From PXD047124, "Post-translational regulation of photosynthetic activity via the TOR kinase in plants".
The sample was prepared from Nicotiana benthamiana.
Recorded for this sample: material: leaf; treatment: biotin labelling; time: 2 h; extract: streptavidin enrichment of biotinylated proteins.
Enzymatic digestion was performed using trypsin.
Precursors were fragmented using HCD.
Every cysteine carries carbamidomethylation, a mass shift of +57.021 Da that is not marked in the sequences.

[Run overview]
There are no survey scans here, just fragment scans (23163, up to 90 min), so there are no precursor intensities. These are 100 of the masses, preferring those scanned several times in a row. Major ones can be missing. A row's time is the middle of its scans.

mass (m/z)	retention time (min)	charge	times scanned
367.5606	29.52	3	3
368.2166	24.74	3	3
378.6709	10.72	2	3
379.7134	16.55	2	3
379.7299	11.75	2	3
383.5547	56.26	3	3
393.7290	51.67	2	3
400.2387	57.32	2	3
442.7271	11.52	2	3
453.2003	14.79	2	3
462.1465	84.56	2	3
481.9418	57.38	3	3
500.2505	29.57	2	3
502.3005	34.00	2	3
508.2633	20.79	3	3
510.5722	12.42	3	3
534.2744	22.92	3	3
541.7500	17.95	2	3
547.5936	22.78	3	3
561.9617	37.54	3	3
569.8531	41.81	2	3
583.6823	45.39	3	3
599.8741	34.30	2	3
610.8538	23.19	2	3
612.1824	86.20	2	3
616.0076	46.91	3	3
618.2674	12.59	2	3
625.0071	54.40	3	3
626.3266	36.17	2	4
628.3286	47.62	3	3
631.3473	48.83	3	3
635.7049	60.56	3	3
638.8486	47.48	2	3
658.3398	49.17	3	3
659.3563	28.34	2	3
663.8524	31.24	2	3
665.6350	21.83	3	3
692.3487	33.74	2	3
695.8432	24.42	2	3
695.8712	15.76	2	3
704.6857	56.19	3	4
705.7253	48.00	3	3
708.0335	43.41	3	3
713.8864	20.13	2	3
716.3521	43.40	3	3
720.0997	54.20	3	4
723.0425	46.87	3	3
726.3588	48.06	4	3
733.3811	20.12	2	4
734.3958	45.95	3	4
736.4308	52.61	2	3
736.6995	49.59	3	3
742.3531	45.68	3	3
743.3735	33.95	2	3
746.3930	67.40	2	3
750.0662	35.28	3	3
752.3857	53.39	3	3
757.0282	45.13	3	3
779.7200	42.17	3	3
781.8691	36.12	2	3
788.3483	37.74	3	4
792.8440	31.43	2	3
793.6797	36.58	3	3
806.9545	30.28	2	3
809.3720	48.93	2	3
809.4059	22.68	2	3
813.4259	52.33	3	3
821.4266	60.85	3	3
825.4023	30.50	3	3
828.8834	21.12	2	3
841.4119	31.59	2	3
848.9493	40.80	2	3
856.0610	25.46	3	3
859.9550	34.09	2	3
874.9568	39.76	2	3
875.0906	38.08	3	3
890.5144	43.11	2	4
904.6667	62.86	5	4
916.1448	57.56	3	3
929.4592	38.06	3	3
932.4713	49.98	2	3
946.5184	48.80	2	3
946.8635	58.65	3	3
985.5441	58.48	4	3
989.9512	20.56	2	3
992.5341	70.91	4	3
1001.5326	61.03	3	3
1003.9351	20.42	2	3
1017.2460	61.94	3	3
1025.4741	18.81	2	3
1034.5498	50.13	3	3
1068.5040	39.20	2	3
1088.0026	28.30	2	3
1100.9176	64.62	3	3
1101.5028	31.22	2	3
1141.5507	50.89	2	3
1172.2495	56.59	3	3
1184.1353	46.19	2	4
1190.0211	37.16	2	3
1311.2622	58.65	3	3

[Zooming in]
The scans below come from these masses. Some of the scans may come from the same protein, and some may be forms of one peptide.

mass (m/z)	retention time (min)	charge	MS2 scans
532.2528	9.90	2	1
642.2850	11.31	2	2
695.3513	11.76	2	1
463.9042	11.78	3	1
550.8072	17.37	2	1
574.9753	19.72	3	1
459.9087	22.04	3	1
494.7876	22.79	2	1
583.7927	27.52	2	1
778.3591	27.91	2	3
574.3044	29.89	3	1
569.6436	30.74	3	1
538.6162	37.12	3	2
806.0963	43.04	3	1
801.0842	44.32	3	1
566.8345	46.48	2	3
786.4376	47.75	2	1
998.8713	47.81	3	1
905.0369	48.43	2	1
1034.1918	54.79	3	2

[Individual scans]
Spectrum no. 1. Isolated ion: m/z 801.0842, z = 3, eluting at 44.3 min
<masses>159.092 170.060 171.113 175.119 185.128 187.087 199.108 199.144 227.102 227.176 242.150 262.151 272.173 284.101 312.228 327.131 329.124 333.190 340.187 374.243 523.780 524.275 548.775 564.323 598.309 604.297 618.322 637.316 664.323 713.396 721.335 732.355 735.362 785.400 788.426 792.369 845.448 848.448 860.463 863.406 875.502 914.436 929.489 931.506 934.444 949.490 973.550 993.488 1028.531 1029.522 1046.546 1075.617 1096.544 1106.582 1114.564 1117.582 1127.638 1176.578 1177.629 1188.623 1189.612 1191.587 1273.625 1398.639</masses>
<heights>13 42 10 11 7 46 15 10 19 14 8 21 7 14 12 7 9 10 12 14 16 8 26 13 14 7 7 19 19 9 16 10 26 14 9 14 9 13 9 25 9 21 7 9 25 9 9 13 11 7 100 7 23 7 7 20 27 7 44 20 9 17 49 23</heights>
Sequence: WTVQQAAELSVAAPTIASSLDSR, 0.99
Source protein: 6-phosphogluconate dehydrogenase, decarboxylating (LOC104223882, A0A1U7W529, Nicotiana sylvestris)
Marked peaks: 159.092 imm. W | 175.119 y1 | 242.150 internal-VAA | 262.151 y2 | 523.780 y10²⁺ | 664.323 y6 | 735.362 y7 | 785.400 b7 | 848.448 y8 | 914.436 b8 | 949.490 y9 | 1028.531 y10-H2O | 1029.522 y10-NH3 | 1046.546 y10 | 1096.544 b10-H2O | 1117.582 y11 | 1188.623 y12

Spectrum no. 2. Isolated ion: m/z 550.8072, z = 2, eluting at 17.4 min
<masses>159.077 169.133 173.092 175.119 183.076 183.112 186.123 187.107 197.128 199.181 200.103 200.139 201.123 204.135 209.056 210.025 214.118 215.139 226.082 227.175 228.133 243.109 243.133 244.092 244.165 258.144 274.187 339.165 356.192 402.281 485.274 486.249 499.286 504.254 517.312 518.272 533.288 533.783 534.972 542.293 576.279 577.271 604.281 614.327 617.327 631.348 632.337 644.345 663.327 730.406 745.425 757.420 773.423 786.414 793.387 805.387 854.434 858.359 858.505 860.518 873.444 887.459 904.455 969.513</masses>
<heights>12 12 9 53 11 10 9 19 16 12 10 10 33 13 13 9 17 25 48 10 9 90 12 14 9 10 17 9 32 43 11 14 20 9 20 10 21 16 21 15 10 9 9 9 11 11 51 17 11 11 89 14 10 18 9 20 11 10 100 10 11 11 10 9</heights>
Sequence: NQLIDDVRK, 0.99
Source protein: 6-phosphogluconate dehydrogenase, decarboxylating (LOC104223882, A0A1U7W529, Nicotiana sylvestris)
Marked peaks: 199.181 internal-LI-CO | 226.082 b2-NH3 | 227.175 internal-LI | 243.109 b2 | 339.165 b3-NH3 | 356.192 b3 | 402.281 y3 | 485.274 y8-NH3²⁺ | 517.312 y4 | 542.293 p-NH3²⁺ | 614.327 y5-H2O | 632.337 y5 | 745.425 y6 | 858.505 y7

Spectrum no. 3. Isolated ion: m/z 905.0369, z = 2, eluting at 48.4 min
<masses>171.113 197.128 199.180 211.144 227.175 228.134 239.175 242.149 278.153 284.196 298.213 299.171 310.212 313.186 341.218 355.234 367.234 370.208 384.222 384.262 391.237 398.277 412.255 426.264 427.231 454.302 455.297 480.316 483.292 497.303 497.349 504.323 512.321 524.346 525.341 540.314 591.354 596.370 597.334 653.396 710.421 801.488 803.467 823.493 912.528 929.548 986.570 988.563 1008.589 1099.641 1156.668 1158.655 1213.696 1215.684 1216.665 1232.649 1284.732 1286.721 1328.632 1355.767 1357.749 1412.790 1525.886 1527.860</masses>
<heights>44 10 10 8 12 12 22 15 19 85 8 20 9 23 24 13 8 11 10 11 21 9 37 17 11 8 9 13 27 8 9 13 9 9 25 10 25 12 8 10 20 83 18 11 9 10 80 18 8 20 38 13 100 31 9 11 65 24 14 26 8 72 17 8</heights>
Sequence: VAILGAAGGIGQPLSLLMK, 0.99
Source protein: Malate dehydrogenase (LOC104249082, A0A1U7YI28, Nicotiana sylvestris)
Marked peaks: 171.113 b2 | 199.180 internal-IL-CO | 211.144 internal-PL | 227.175 internal-IL | 228.134 internal-GGI | 242.149 internal-LGA | 278.153 y2 | 284.196 b3 | 298.213 internal-AIL | 299.171 internal-IGQ | 313.186 internal-LGAA | 355.234 internal-AILG | 391.237 y3 | 454.302 b5 | 504.323 y4 | 524.346 internal-PLSLL | 525.341 b6 | 591.354 y5 | 596.370 b7 | 653.396 b8 | 710.421 b9 | 801.488 y7 | 912.528 y8-NH3 | 929.548 y8 | 986.570 y9 | 1008.589 b12 | 1156.668 y11 | 1213.696 y12 | 1284.732 y13 | 1355.767 y14 | 1412.790 y15 | 1525.886 y16

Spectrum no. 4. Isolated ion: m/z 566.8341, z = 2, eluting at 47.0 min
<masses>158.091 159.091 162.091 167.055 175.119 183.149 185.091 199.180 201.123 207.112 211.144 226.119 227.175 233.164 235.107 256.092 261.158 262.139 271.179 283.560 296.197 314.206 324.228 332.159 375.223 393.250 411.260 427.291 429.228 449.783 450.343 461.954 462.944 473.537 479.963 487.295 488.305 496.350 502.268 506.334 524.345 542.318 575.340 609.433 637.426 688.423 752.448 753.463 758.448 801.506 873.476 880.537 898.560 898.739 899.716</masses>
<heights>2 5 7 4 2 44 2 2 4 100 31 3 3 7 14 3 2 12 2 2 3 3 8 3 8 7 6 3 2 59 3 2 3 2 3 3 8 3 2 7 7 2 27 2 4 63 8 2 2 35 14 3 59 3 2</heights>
Sequence: SFPLLSLIDK, 0.50 / SFPLLSLLDK, 0.50
Leucine and isoleucine cannot be told apart here.
Source protein: 5-methyltetrahydropteroyltriglutamate--homocysteine S-methyltransferase (LOC104249971, A0A1U7YNZ6, Nicotiana sylvestris)
Marked peaks (first sequence): 183.149 internal-PL-CO | 199.180 internal-LL-CO | 201.123 internal-LS | 207.112 a2 | 211.144 internal-PL | 227.175 internal-LL | 235.107 b2 | 262.139 y2 | 296.197 internal-LLS-H2O | 314.206 internal-LLS | 324.228 internal-PLL | 332.159 b3 | 375.223 y3 | 411.260 internal-PLLS | 427.291 internal-LLSL | 449.783 y8²⁺ | 488.305 y4 | 524.345 internal-PLLSL | 575.340 y5 | 637.426 internal-PLLSLI | 688.423 y6 | 758.448 b7 | 801.506 y7 | 898.560 y8

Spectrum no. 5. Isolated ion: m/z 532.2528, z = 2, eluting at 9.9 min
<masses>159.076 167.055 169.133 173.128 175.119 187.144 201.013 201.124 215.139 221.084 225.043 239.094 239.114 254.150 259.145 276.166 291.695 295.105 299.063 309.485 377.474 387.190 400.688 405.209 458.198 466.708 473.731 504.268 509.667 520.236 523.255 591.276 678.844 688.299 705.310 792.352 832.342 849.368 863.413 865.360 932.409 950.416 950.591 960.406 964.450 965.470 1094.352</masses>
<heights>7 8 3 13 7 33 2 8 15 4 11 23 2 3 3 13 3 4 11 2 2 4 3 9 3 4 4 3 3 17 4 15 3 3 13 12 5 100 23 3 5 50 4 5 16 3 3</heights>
Sequence: ITGSNADETR, 0.99
Source protein: CAX-interacting protein 4 (LOC104241279, A0A1U7XR17, Nicotiana sylvestris)
Marked peaks: 159.076 internal-TG | 175.119 y1 | 187.144 a2 | 215.139 b2 | 254.150 b3-H2O | 276.166 y2 | 405.209 y3 | 466.708 y9-H2O²⁺ | 520.236 y4 | 591.276 y5 | 705.310 y6 | 792.352 y7 | 832.342 y8-NH3 | 849.368 y8 | 932.409 y9-H2O | 950.416 y9

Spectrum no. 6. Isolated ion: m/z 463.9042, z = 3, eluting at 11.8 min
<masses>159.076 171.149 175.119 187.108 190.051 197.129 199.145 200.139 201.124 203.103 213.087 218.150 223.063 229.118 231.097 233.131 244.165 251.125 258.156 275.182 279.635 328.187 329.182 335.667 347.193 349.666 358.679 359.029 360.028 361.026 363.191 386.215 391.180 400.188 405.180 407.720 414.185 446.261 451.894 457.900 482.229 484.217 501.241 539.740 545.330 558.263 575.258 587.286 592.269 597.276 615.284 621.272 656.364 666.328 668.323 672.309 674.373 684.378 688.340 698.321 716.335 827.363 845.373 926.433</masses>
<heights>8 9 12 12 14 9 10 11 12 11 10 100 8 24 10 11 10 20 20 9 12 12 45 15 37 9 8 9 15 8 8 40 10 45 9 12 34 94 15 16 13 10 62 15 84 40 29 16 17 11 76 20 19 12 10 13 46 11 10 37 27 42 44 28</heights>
Sequence: RTQDGGTEVVEAK, 0.99
Source protein: Malate dehydrogenase (LOC104249082, A0A1U7YI28, Nicotiana sylvestris)
Marked peaks: 159.076 internal-GT | 171.149 internal-VV-CO | 199.145 internal-VV | 200.139 y2-H2O | 201.124 y2-NH3 | 203.103 internal-TE-CO | 213.087 internal-TE-H2O | 218.150 y2 | 229.118 internal-EV | 231.097 internal-TE | 251.125 b4²⁺ | 258.156 b2 | 279.635 b5²⁺ | 328.187 internal-EVV | 329.182 y3-H2O | 347.193 y3 | 349.666 b7-H2O²⁺ | 386.215 b3 | 407.720 y8-H2O²⁺ | 414.185 b8-H2O²⁺ | 446.261 y4 | 457.900 p-H2O³⁺ | 484.217 b4-NH3 | 501.241 b4 | 545.330 y5 | 558.263 b5 | 587.286 a6 | 597.276 b6-H2O | 615.284 b6 | 656.364 y6-H2O | 674.373 y6 | 688.340 a7 | 698.321 b7-H2O | 716.335 b7 | 827.363 b8-H2O | 845.373 b8 | 926.433 b9-H2O

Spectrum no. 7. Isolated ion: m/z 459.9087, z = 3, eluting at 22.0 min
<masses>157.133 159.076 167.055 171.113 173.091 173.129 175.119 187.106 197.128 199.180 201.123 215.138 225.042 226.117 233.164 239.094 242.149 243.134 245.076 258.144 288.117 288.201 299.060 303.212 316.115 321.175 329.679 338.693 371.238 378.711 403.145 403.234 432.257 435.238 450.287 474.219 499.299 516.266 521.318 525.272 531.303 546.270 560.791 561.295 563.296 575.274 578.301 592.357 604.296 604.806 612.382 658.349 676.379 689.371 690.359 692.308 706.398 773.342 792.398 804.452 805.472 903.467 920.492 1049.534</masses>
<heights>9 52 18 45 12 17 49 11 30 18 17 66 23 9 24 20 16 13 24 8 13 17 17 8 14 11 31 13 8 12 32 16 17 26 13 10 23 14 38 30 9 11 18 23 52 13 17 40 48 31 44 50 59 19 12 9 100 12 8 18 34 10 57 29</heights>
Sequence: GISAEDVNAAFRK, 0.99
Source protein: Glyceraldehyde-3-phosphate dehydrogenase (LOC107796678, A0A1S4AE99, Nicotiana tabacum)
Marked peaks: 171.113 b2 | 258.144 b3 | 288.117 internal-SAE | 303.212 y2 | 316.115 internal-AED | 403.145 internal-SAED | 403.234 y7²⁺ | 450.287 y3 | 516.266 y9-H2O²⁺ | 521.318 y4 | 525.272 y9²⁺ | 560.791 y10²⁺ | 561.295 y10²⁺+i | 592.357 y5 | 689.371 y6-NH3 | 706.398 y6 | 805.472 y7 | 903.467 y8-NH3 | 920.492 y8 | 1049.534 y9

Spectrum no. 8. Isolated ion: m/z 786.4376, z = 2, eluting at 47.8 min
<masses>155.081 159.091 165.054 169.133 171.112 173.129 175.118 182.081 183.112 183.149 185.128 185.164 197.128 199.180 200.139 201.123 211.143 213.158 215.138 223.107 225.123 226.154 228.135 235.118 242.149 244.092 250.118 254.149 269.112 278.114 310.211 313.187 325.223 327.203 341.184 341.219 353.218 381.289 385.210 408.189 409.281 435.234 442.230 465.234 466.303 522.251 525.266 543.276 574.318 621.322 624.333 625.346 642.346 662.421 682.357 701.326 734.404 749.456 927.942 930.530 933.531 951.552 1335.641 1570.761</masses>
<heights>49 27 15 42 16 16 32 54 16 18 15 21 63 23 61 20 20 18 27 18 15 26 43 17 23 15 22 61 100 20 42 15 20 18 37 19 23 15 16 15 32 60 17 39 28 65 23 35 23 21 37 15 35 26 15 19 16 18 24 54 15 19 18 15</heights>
Sequence: GLGVDTVPVLVGPVSY, 0.99
Source protein: a variant or close relative of 5-methyltetrahydropteroyltriglutamate--homocysteine S-methyltransferase (LOC104249971, A0A1U7YNZ6, Nicotiana sylvestris)
Marked peaks: 171.112 b2 | 182.081 y1 | 200.139 a3 | 228.135 b3 | 254.149 internal-VGP | 269.112 y2 | 310.211 internal-PVL | 327.203 b4 | 341.184 internal-GPVS | 353.218 internal-VGPV | 385.210 internal-LGVD | 409.281 internal-VPVL | 442.230 b5 | 465.234 y4 | 466.303 internal-PVLVG | 522.251 y5 | 525.266 b6-H2O | 543.276 b6 | 621.322 y6 | 624.333 b7-H2O | 642.346 b7 | 734.404 y7 | 930.530 y9 | 933.531 b10-H2O | 951.552 b10

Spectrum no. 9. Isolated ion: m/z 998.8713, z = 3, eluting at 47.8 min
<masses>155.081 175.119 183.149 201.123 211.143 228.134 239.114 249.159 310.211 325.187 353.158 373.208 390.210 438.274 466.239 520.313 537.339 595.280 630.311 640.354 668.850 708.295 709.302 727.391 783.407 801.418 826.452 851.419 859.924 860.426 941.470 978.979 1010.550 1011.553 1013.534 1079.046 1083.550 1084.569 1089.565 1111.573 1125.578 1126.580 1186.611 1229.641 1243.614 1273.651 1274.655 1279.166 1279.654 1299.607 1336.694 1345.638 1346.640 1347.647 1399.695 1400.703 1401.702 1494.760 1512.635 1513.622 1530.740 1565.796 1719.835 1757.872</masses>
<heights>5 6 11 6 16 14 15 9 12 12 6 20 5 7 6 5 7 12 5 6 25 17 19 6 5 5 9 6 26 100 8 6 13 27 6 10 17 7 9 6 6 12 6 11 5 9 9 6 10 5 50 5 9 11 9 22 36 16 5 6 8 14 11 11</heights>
Sequence: LNPLVSTLSLYDIAGTPGVAADVSHINTR, 0.99
Source protein: Malate dehydrogenase (LOC104249082, A0A1U7YI28, Nicotiana sylvestris)
Marked peaks: 175.119 y1 | 228.134 b2 | 310.211 internal-PLV | 325.187 b3 | 390.210 y3 | 438.274 b4 | 520.313 b5-NH3 | 537.339 b5 | 640.354 y5 | 668.850 y13²⁺ | 727.391 y6 | 783.407 y16²⁺ | 826.452 y7 | 941.470 y8 | 978.979 y19²⁺ | 1079.046 y21²⁺ | 1083.550 y10 | 1126.580 y22-H2O²⁺ | 1229.641 y24²⁺ | 1279.166 y25²⁺ | 1336.694 y13 | 1494.760 y15 | 1565.796 y16
Likely also present: THNLEPYFESFINNLR [z=2] - 239.114 b2 | 353.158 b3 | 466.239 b4 | 595.280 b5 | 1399.695 y11

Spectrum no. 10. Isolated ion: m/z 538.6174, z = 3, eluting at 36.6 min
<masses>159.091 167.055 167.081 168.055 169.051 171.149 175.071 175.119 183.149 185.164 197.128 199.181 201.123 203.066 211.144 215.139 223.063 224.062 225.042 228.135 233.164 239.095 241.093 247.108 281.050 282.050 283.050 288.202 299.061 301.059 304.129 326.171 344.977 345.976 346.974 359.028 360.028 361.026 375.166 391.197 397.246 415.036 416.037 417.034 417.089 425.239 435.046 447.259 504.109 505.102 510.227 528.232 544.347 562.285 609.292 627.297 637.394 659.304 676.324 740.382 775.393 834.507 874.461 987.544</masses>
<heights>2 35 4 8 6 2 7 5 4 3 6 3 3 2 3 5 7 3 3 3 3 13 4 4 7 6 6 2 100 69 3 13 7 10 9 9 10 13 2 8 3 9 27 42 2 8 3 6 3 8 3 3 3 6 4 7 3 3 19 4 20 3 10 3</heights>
Sequence: DSPLDVIVVNDSGGVK, 0.99
Source protein: Glyceraldehyde-3-phosphate dehydrogenase (LOC107796678, A0A1S4AE99, Nicotiana tabacum)
Marked peaks: 175.071 a2 | 203.066 b2 | 447.259 y5 | 528.232 b5 | 562.285 y6 | 609.292 b6-H2O | 627.297 b6 | 659.304 y7-NH3 | 676.324 y7 | 740.382 b7 | 775.393 y8 | 874.461 y9 | 987.544 y10

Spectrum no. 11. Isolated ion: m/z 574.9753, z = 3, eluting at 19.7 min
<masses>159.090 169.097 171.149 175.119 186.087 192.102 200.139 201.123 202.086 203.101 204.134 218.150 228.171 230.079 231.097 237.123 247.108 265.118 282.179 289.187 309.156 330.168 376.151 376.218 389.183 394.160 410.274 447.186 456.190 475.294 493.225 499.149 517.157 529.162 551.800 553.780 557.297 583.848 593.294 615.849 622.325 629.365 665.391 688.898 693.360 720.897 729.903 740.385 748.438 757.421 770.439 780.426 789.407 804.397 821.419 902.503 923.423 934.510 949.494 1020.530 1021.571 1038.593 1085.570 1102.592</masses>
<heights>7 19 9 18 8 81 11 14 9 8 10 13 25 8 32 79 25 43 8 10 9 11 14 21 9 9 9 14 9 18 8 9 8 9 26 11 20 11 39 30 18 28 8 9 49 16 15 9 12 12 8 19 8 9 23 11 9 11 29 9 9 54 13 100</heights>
Sequence: YTEVKPALQAM(ox)VSAAK, 0.99
Source protein: 5-methyltetrahydropteroyltriglutamate--homocysteine S-methyltransferase (LOC104249971, A0A1U7YNZ6, Nicotiana sylvestris)
Marked peaks: 169.097 internal-PA | 200.139 y2-H2O | 201.123 y2-NH3 | 203.101 internal-TE-CO | 218.150 y2 | 228.171 internal-VK | 231.097 internal-TE | 237.123 a2 | 247.108 b2-H2O | 265.118 b2 | 282.179 internal-PAL | 289.187 y3 | 330.168 internal-TEV | 376.151 b3-H2O | 376.218 y4 | 394.160 b3 | 410.274 internal-KPAL | 493.225 b4 | 551.800 y11²⁺ | 583.848 y12-CH4SO²⁺ | 615.849 y12²⁺ | 622.325 y6 | 629.365 y7-CH4SO | 693.360 y7 | 720.897 y14-H2O²⁺ | 729.903 y14²⁺ | 757.421 y8-CH4SO | 780.426 y15²⁺ | 789.407 b7 | 804.397 y8-NH3 | 821.419 y8 | 902.503 b8 | 934.510 y9 | 1038.593 y11-CH4SO | 1085.570 y11-NH3 | 1102.592 y11

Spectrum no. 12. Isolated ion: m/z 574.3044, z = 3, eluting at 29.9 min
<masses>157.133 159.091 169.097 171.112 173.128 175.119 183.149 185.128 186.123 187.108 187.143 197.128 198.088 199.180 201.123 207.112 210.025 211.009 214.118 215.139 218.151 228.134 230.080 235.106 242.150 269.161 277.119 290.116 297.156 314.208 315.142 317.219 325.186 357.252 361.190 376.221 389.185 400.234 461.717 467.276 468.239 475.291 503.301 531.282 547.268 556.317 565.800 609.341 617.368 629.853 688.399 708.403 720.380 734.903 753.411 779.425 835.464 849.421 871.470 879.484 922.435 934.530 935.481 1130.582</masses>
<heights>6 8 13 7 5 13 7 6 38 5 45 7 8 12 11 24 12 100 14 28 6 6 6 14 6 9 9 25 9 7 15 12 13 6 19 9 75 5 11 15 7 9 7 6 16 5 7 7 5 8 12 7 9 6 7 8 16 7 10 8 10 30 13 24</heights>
Sequence: YAEVKPALENMVSAAK, 0.99
Source protein: a variant or close relative of 5-methyltetrahydropteroyltriglutamate--homocysteine S-methyltransferase (LOC104249971, A0A1U7YNZ6, Nicotiana sylvestris)
Marked peaks: 201.123 y2-NH3 | 207.112 a2 | 218.151 y2 | 235.106 b2 | 376.221 y4 | 475.291 y5 | 565.800 y11²⁺ | 629.853 y12²⁺ | 720.380 y7 | 734.903 y14-H2O²⁺ | 779.425 y15²⁺ | 849.421 y8 | 1130.582 y11

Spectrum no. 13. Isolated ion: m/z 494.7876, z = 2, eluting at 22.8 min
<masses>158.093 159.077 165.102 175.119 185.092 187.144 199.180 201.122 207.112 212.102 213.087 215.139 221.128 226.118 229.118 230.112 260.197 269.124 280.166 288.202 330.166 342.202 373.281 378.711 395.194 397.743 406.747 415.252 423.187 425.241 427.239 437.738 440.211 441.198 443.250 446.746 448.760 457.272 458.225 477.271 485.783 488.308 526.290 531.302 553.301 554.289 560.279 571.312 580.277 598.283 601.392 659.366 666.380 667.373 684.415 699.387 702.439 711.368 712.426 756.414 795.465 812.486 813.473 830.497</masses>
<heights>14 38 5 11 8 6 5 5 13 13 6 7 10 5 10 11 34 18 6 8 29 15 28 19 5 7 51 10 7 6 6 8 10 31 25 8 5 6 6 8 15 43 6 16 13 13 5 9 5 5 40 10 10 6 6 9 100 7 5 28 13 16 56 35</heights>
Sequence: GTQTLDLIK, 0.99
Source protein: 5-methyltetrahydropteroyltriglutamate--homocysteine S-methyltransferase (LOC104249971, A0A1U7YNZ6, Nicotiana sylvestris)
Marked peaks: 159.077 b2 | 187.144 internal-TL-CO | 201.122 internal-LD-CO | 212.102 internal-TQ-H2O | 215.139 internal-TL | 229.118 internal-LD | 230.112 internal-TQ | 260.197 y2 | 269.124 b3-H2O | 330.166 internal-TLD | 342.202 internal-LDL | 373.281 y3 | 406.747 y7-H2O²⁺ | 443.250 internal-TLDL | 457.272 y8-H2O²⁺ | 458.225 internal-QTLD | 485.783 p-H2O²⁺ | 488.308 y4 | 598.283 b6-H2O | 601.392 y5 | 702.439 y6 | 711.368 b7-H2O | 812.486 y7-H2O | 813.473 y7-NH3 | 830.497 y7

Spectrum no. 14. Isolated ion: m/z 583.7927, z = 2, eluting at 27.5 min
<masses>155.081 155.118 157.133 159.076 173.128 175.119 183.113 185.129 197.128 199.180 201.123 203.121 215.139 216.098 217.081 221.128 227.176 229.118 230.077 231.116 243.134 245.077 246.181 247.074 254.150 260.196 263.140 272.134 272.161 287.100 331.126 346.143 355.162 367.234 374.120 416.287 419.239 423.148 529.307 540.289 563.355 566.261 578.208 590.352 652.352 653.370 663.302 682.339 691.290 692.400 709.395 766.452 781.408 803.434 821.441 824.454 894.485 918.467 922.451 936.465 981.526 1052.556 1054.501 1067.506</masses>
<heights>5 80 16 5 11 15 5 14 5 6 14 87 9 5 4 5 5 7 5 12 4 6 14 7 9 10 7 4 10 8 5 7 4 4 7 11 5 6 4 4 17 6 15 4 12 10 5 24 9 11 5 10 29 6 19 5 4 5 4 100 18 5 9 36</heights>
Sequence: VMDEEFGIVK, 0.99
Source protein: Glyceraldehyde-3-phosphate dehydrogenase (LOC107796678, A0A1S4AE99, Nicotiana tabacum)
Marked peaks: 203.121 a2 | 231.116 b2 | 246.181 y2 | 346.143 b3 | 374.120 internal-DEE | 416.287 y4 | 563.355 y5 | 692.400 y6 | 803.434 y7-H2O | 821.441 y7 | 936.465 y8 | 1067.506 y9

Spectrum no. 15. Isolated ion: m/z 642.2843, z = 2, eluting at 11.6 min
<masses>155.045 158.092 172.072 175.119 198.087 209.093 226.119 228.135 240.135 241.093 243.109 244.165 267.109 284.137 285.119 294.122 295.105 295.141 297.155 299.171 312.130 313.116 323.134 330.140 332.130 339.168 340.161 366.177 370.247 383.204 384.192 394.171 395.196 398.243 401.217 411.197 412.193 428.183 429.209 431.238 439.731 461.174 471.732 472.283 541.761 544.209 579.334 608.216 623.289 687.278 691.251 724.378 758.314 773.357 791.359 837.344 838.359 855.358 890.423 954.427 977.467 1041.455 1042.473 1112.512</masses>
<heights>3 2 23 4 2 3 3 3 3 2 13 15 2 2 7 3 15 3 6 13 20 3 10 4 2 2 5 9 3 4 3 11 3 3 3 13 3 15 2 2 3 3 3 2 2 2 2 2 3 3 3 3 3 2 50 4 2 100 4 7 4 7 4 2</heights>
Sequence: GNASVPAM(diox)EM(ox)TK, 0.90
Source protein: 5-methyltetrahydropteroyltriglutamate--homocysteine S-methyltransferase (LOC104249971, A0A1U7YNZ6, Nicotiana sylvestris)
Marked peaks: 155.045 b2-NH3 | 172.072 b2 | 243.109 b3 | 312.130 b4-H2O | 313.116 b4-NH3 | 330.140 b4 | 332.130 internal-PAM(diox) | 395.196 y3 | 401.217 a5 | 411.197 b5-H2O | 428.183 y7²⁺ | 429.209 b5 | 791.359 y7-CH4SO | 837.344 y7-H2O | 855.358 y7 | 890.423 y8-CH4SO | 954.427 y8 | 977.467 y9-CH4SO | 1041.455 y9

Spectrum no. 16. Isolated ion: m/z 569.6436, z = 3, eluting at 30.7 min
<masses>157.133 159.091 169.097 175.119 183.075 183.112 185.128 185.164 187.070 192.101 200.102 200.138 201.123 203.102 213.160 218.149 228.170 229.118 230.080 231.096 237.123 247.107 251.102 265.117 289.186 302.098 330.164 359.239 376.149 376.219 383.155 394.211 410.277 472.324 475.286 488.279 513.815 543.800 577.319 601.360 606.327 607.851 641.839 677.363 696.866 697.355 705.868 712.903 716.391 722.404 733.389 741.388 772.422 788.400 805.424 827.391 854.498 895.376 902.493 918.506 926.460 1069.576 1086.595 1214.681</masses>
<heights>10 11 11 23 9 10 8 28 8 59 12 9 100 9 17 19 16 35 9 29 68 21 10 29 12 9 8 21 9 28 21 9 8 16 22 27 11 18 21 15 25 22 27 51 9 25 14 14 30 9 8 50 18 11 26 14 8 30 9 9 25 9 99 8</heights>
Relative to scan 11, this peptide measures about 16.00 Da lighter. Shared peaks include that scan's b2, b8, y2, y3 and y4. Moved by the same mass: scan 11's y6 to 606.327, y7 to 677.363, y8 to 805.424, y9 to 918.506, y11 to 1086.595.
Sequence: YTEVKPALQAMVSAAK, 0.99
Source protein: 5-methyltetrahydropteroyltriglutamate--homocysteine S-methyltransferase (LOC104249971, A0A1U7YNZ6, Nicotiana sylvestris)
Marked peaks: 157.133 internal-AL-CO | 169.097 internal-PA | 185.128 internal-AL | 200.102 internal-QA | 200.138 y2-H2O | 201.123 y2-NH3 | 203.102 internal-TE-CO | 218.149 y2 | 228.170 internal-VK | 229.118 internal-EV | 231.096 internal-TE | 237.123 a2 | 247.107 b2-H2O | 265.117 b2 | 289.186 y3 | 330.164 internal-TEV | 376.149 b3-H2O | 376.219 y4 | 394.211 y8-H2O²⁺ | 410.277 internal-KPAL | 475.286 y5 | 543.800 y11²⁺ | 606.327 y6 | 607.851 y12²⁺ | 677.363 y7 | 712.903 y14-H2O²⁺ | 772.422 y15²⁺ | 788.400 y8-NH3 | 805.424 y8 | 902.493 b8 | 918.506 y9 | 1069.576 y11-NH3 | 1086.595 y11 | 1214.681 y12

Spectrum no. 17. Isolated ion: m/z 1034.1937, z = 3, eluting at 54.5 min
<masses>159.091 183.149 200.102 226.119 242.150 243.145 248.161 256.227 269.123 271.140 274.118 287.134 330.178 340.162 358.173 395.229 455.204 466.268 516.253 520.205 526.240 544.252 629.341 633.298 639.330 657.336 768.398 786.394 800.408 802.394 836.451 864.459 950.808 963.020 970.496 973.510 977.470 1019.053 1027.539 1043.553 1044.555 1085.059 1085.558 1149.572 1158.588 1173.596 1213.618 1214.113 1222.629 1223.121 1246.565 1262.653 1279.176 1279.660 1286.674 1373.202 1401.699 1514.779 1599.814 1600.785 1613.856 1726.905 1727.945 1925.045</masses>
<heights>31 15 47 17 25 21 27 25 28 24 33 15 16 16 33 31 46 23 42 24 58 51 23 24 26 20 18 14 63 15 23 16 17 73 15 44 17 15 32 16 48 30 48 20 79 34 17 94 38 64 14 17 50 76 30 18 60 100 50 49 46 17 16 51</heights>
Sequence: AAGASWIQFDEPTLVLDLEAHQLEAFTK, 0.99
Source protein: 5-methyltetrahydropteroyltriglutamate--homocysteine S-methyltransferase (LOC104249971, A0A1U7YNZ6, Nicotiana sylvestris)
Marked peaks: 159.091 imm. W | 200.102 b3 | 242.150 internal-IQ | 243.145 a4 | 248.161 y2 | 271.140 b4 | 274.118 internal-SW | 287.134 internal-AGAS | 330.178 a5 | 340.162 b5-H2O | 358.173 b5 | 395.229 y3 | 466.268 y4 | 520.205 internal-QFDE | 526.240 b6-H2O | 544.252 b6 | 629.341 a7 | 639.330 b7-H2O | 657.336 b7 | 836.451 y7 | 963.020 y17²⁺ | 973.510 y8 | 1027.539 y18²⁺ | 1044.555 y9 | 1085.059 y19²⁺ | 1085.558 y19²⁺+i | 1149.572 y20-H2O²⁺ | 1158.588 y20²⁺ | 1173.596 y10 | 1213.618 y21-H2O²⁺ | 1214.113 y21-NH3²⁺ | 1222.629 y21²⁺ | 1223.121 y21²⁺+i | 1279.176 y22²⁺ | 1286.674 y11 | 1401.699 y12 | 1514.779 y13 | 1613.856 y14 | 1925.045 y17

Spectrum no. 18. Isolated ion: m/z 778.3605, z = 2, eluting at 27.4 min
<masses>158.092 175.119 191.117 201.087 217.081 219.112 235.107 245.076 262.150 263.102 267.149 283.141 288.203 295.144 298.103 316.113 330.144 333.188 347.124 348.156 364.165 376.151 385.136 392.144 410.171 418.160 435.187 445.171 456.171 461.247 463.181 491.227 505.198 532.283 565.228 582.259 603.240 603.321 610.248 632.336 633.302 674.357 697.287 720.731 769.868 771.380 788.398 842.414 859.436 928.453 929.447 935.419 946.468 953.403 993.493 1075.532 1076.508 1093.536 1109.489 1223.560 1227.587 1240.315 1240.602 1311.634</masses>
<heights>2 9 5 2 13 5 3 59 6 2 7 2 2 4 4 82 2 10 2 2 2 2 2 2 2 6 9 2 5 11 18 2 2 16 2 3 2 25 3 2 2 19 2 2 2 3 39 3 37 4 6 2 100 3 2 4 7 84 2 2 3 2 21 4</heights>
Sequence: DEAFFSANAAAQASR, 0.99
Source protein: a variant or close relative of 5-methyltetrahydropteroyltriglutamate--homocysteine S-methyltransferase (LOC104249971, A0A1U7YNZ6, Nicotiana sylvestris)
Marked peaks: 158.092 y1-NH3 | 175.119 y1 | 191.117 internal-AF-CO | 201.087 internal-EA | 217.081 a2 | 219.112 internal-AF | 235.107 internal-FS | 245.076 b2 | 262.150 y2 | 267.149 internal-FF-CO | 295.144 internal-FF | 298.103 b3-H2O | 316.113 b3 | 330.144 internal-EAF-H2O | 333.188 y3 | 348.156 internal-EAF | 435.187 a4 | 445.171 b4-H2O | 461.247 y4 | 463.181 b4 | 532.283 y5 | 603.321 y6 | 610.248 b5 | 674.357 y7 | 697.287 b6 | 771.380 y8-NH3 | 788.398 y8 | 842.414 y9-NH3 | 859.436 y9 | 928.453 y10-H2O | 929.447 y10-NH3 | 946.468 y10 | 953.403 b9 | 1075.532 y11-H2O | 1076.508 y11-NH3 | 1093.536 y11 | 1240.602 y12 | 1311.634 y13

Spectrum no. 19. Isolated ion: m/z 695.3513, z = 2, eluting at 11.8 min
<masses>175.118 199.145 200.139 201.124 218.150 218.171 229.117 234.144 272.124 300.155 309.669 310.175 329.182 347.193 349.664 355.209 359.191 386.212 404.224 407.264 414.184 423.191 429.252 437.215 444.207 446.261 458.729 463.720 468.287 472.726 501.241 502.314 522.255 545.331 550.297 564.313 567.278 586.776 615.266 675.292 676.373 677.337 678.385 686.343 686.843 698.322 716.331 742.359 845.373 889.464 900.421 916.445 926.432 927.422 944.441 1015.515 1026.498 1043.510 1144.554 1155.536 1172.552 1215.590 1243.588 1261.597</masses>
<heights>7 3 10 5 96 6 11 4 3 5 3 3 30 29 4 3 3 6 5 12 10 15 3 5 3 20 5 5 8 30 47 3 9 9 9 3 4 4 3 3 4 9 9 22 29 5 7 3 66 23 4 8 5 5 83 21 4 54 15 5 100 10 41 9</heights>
Same neutral mass as scan 6, at another charge and at about the same time. Shared peaks include scan 6's b3, b4, b7, b8, y2, y3, y4 and y5.
Sequence: RTQDGGTEVVEAK, 0.99
Source protein: Malate dehydrogenase (LOC104249082, A0A1U7YI28, Nicotiana sylvestris)
Marked peaks: 199.145 internal-VV | 200.139 y2-H2O | 201.124 y2-NH3 | 218.150 y2 | 229.117 internal-EV | 300.155 internal-VEA | 329.182 y3-H2O | 347.193 y3 | 349.664 b7-H2O²⁺ | 386.212 b3 | 414.184 b8-H2O²⁺ | 423.191 b8²⁺ | 446.261 y4 | 463.720 b9-H2O²⁺ | 472.726 b9²⁺ | 501.241 b4 | 522.255 b10²⁺ | 545.331 y5 | 586.776 b11²⁺ | 686.343 p-H2O²⁺ | 686.843 p-NH3²⁺ | 698.322 b7-H2O | 716.331 b7 | 845.373 b8 | 889.464 y9 | 916.445 a9 | 926.432 b9-H2O | 927.422 b9-NH3 | 944.441 b9 | 1015.515 a10 | 1026.498 b10-NH3 | 1043.510 b10 | 1144.554 a11 | 1155.536 b11-NH3 | 1172.552 b11 | 1215.590 y12-H2O | 1243.588 b12

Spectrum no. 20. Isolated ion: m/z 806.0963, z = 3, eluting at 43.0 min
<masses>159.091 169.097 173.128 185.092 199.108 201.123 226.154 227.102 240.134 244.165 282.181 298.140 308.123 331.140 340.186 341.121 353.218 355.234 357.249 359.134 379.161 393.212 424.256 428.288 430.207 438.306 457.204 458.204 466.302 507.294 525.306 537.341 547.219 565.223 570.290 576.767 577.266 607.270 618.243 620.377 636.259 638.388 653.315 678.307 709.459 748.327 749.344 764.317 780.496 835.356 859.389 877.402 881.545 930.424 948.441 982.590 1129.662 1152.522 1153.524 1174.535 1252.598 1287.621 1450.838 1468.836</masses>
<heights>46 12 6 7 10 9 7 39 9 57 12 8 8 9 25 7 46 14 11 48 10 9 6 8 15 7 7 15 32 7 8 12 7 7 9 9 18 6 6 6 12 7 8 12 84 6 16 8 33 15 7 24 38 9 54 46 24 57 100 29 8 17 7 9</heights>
Sequence: ISGYADAAQAPELFTTAPALAIPK, 0.99
Source protein: Acetyl-CoA acetyltransferase, cytosolic 1 (AACT1, Q5XMB8, Nicotiana tabacum)
Marked peaks: 169.097 internal-AP | 173.128 a2 | 199.108 internal-PE-CO | 201.123 b2 | 226.154 y2-H2O | 227.102 internal-PE | 240.134 b3-H2O | 244.165 y2 | 282.181 internal-PAL | 298.140 internal-APE | 308.123 internal-SGY | 340.186 internal-PEL | 353.218 internal-APAL | 355.234 y7²⁺ | 357.249 y3 | 379.161 internal-SGYA | 428.288 y4 | 466.302 internal-PALAI | 607.270 b6 | 678.307 b7 | 709.459 y7 | 749.344 b8 | 780.496 y8 | 859.389 b9-H2O | 877.402 b9 | 881.545 y9 | 930.424 b10-H2O | 948.441 b10 | 982.590 y10 | 1129.662 y11 | 1174.535 b12 | 1287.621 b13 | 1450.838 y14-H2O | 1468.836 y14

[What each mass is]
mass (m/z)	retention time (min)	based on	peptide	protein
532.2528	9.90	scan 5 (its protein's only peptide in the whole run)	ITGSNADETR	CAX-interacting protein 4 (A0A1U7XR17) (rests on one peptide)
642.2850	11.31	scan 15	GNASVPAM(diox)EM(ox)TK	5-methyltetrahydropteroyltriglutamate--homocysteine S-methyltransferase (A0A1U7YNZ6)
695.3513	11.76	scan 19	RTQDGGTEVVEAK	Malate dehydrogenase (A0A1U7YI28)
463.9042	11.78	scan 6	RTQDGGTEVVEAK	Malate dehydrogenase (A0A1U7YI28)
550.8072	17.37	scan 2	NQLIDDVRK	6-phosphogluconate dehydrogenase, decarboxylating (A0A1U7W529)
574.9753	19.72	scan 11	YTEVKPALQAM(ox)VSAAK	5-methyltetrahydropteroyltriglutamate--homocysteine S-methyltransferase (A0A1U7YNZ6)
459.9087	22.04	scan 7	GISAEDVNAAFRK	Glyceraldehyde-3-phosphate dehydrogenase (A0A1S4AE99)
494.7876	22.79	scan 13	GTQTLDLIK	5-methyltetrahydropteroyltriglutamate--homocysteine S-methyltransferase (A0A1U7YNZ6)
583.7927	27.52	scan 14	VMDEEFGIVK	Glyceraldehyde-3-phosphate dehydrogenase (A0A1S4AE99)
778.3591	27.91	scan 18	DEAFFSANAAAQASR	a variant or close relative of 5-methyltetrahydropteroyltriglutamate--homocysteine S-methyltransferase (A0A1U7YNZ6)
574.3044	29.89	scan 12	YAEVKPALENMVSAAK	a variant or close relative of 5-methyltetrahydropteroyltriglutamate--homocysteine S-methyltransferase (A0A1U7YNZ6)
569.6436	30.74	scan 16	YTEVKPALQAMVSAAK	5-methyltetrahydropteroyltriglutamate--homocysteine S-methyltransferase (A0A1U7YNZ6)
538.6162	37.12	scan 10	DSPLDVIVVNDSGGVK	Glyceraldehyde-3-phosphate dehydrogenase (A0A1S4AE99)
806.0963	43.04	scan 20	ISGYADAAQAPELFTTAPALAIPK	AACT1
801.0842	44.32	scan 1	WTVQQAAELSVAAPTIASSLDSR	6-phosphogluconate dehydrogenase, decarboxylating (A0A1U7W529)
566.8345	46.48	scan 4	SFPLLSLIDK (I or L uncertain)	5-methyltetrahydropteroyltriglutamate--homocysteine S-methyltransferase (A0A1U7YNZ6)
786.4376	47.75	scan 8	GLGVDTVPVLVGPVSY	a variant or close relative of 5-methyltetrahydropteroyltriglutamate--homocysteine S-methyltransferase (A0A1U7YNZ6)
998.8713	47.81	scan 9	LNPLVSTLSLYDIAGTPGVAADVSHINTR	Malate dehydrogenase (A0A1U7YI28)
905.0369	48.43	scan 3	VAILGAAGGIGQPLSLLMK	Malate dehydrogenase (A0A1U7YI28)
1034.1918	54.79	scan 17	AAGASWIQFDEPTLVLDLEAHQLEAFTK	5-methyltetrahydropteroyltriglutamate--homocysteine S-methyltransferase (A0A1U7YNZ6)

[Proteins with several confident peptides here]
- Scans 1 and 2: 2 peptides of 6-phosphogluconate dehydrogenase, decarboxylating (LOC104223882, A0A1U7W529, Nicotiana sylvestris). These scans cover residues 269-291 and 324-332 of its 484 residues.
- Scans 3, 6, 9 and 19: 3 peptides of Malate dehydrogenase (LOC104249082, A0A1U7YI28, Nicotiana sylvestris). These scans cover residues 36-83 and 238-250 of its 346 residues.
- Scans 4, 8, 11, 12, 13, 15, 16, 17 and 18: 8 peptides of 5-methyltetrahydropteroyltriglutamate--homocysteine S-methyltransferase (LOC104249971, A0A1U7YNZ6, Nicotiana sylvestris) or of its close relatives.
- Scans 7, 10 and 14: 3 peptides of Glyceraldehyde-3-phosphate dehydrogenase (LOC107796678, A0A1S4AE99, Nicotiana tabacum). These scans cover residues 107-122, 248-257 and 337-349 of its 449 residues.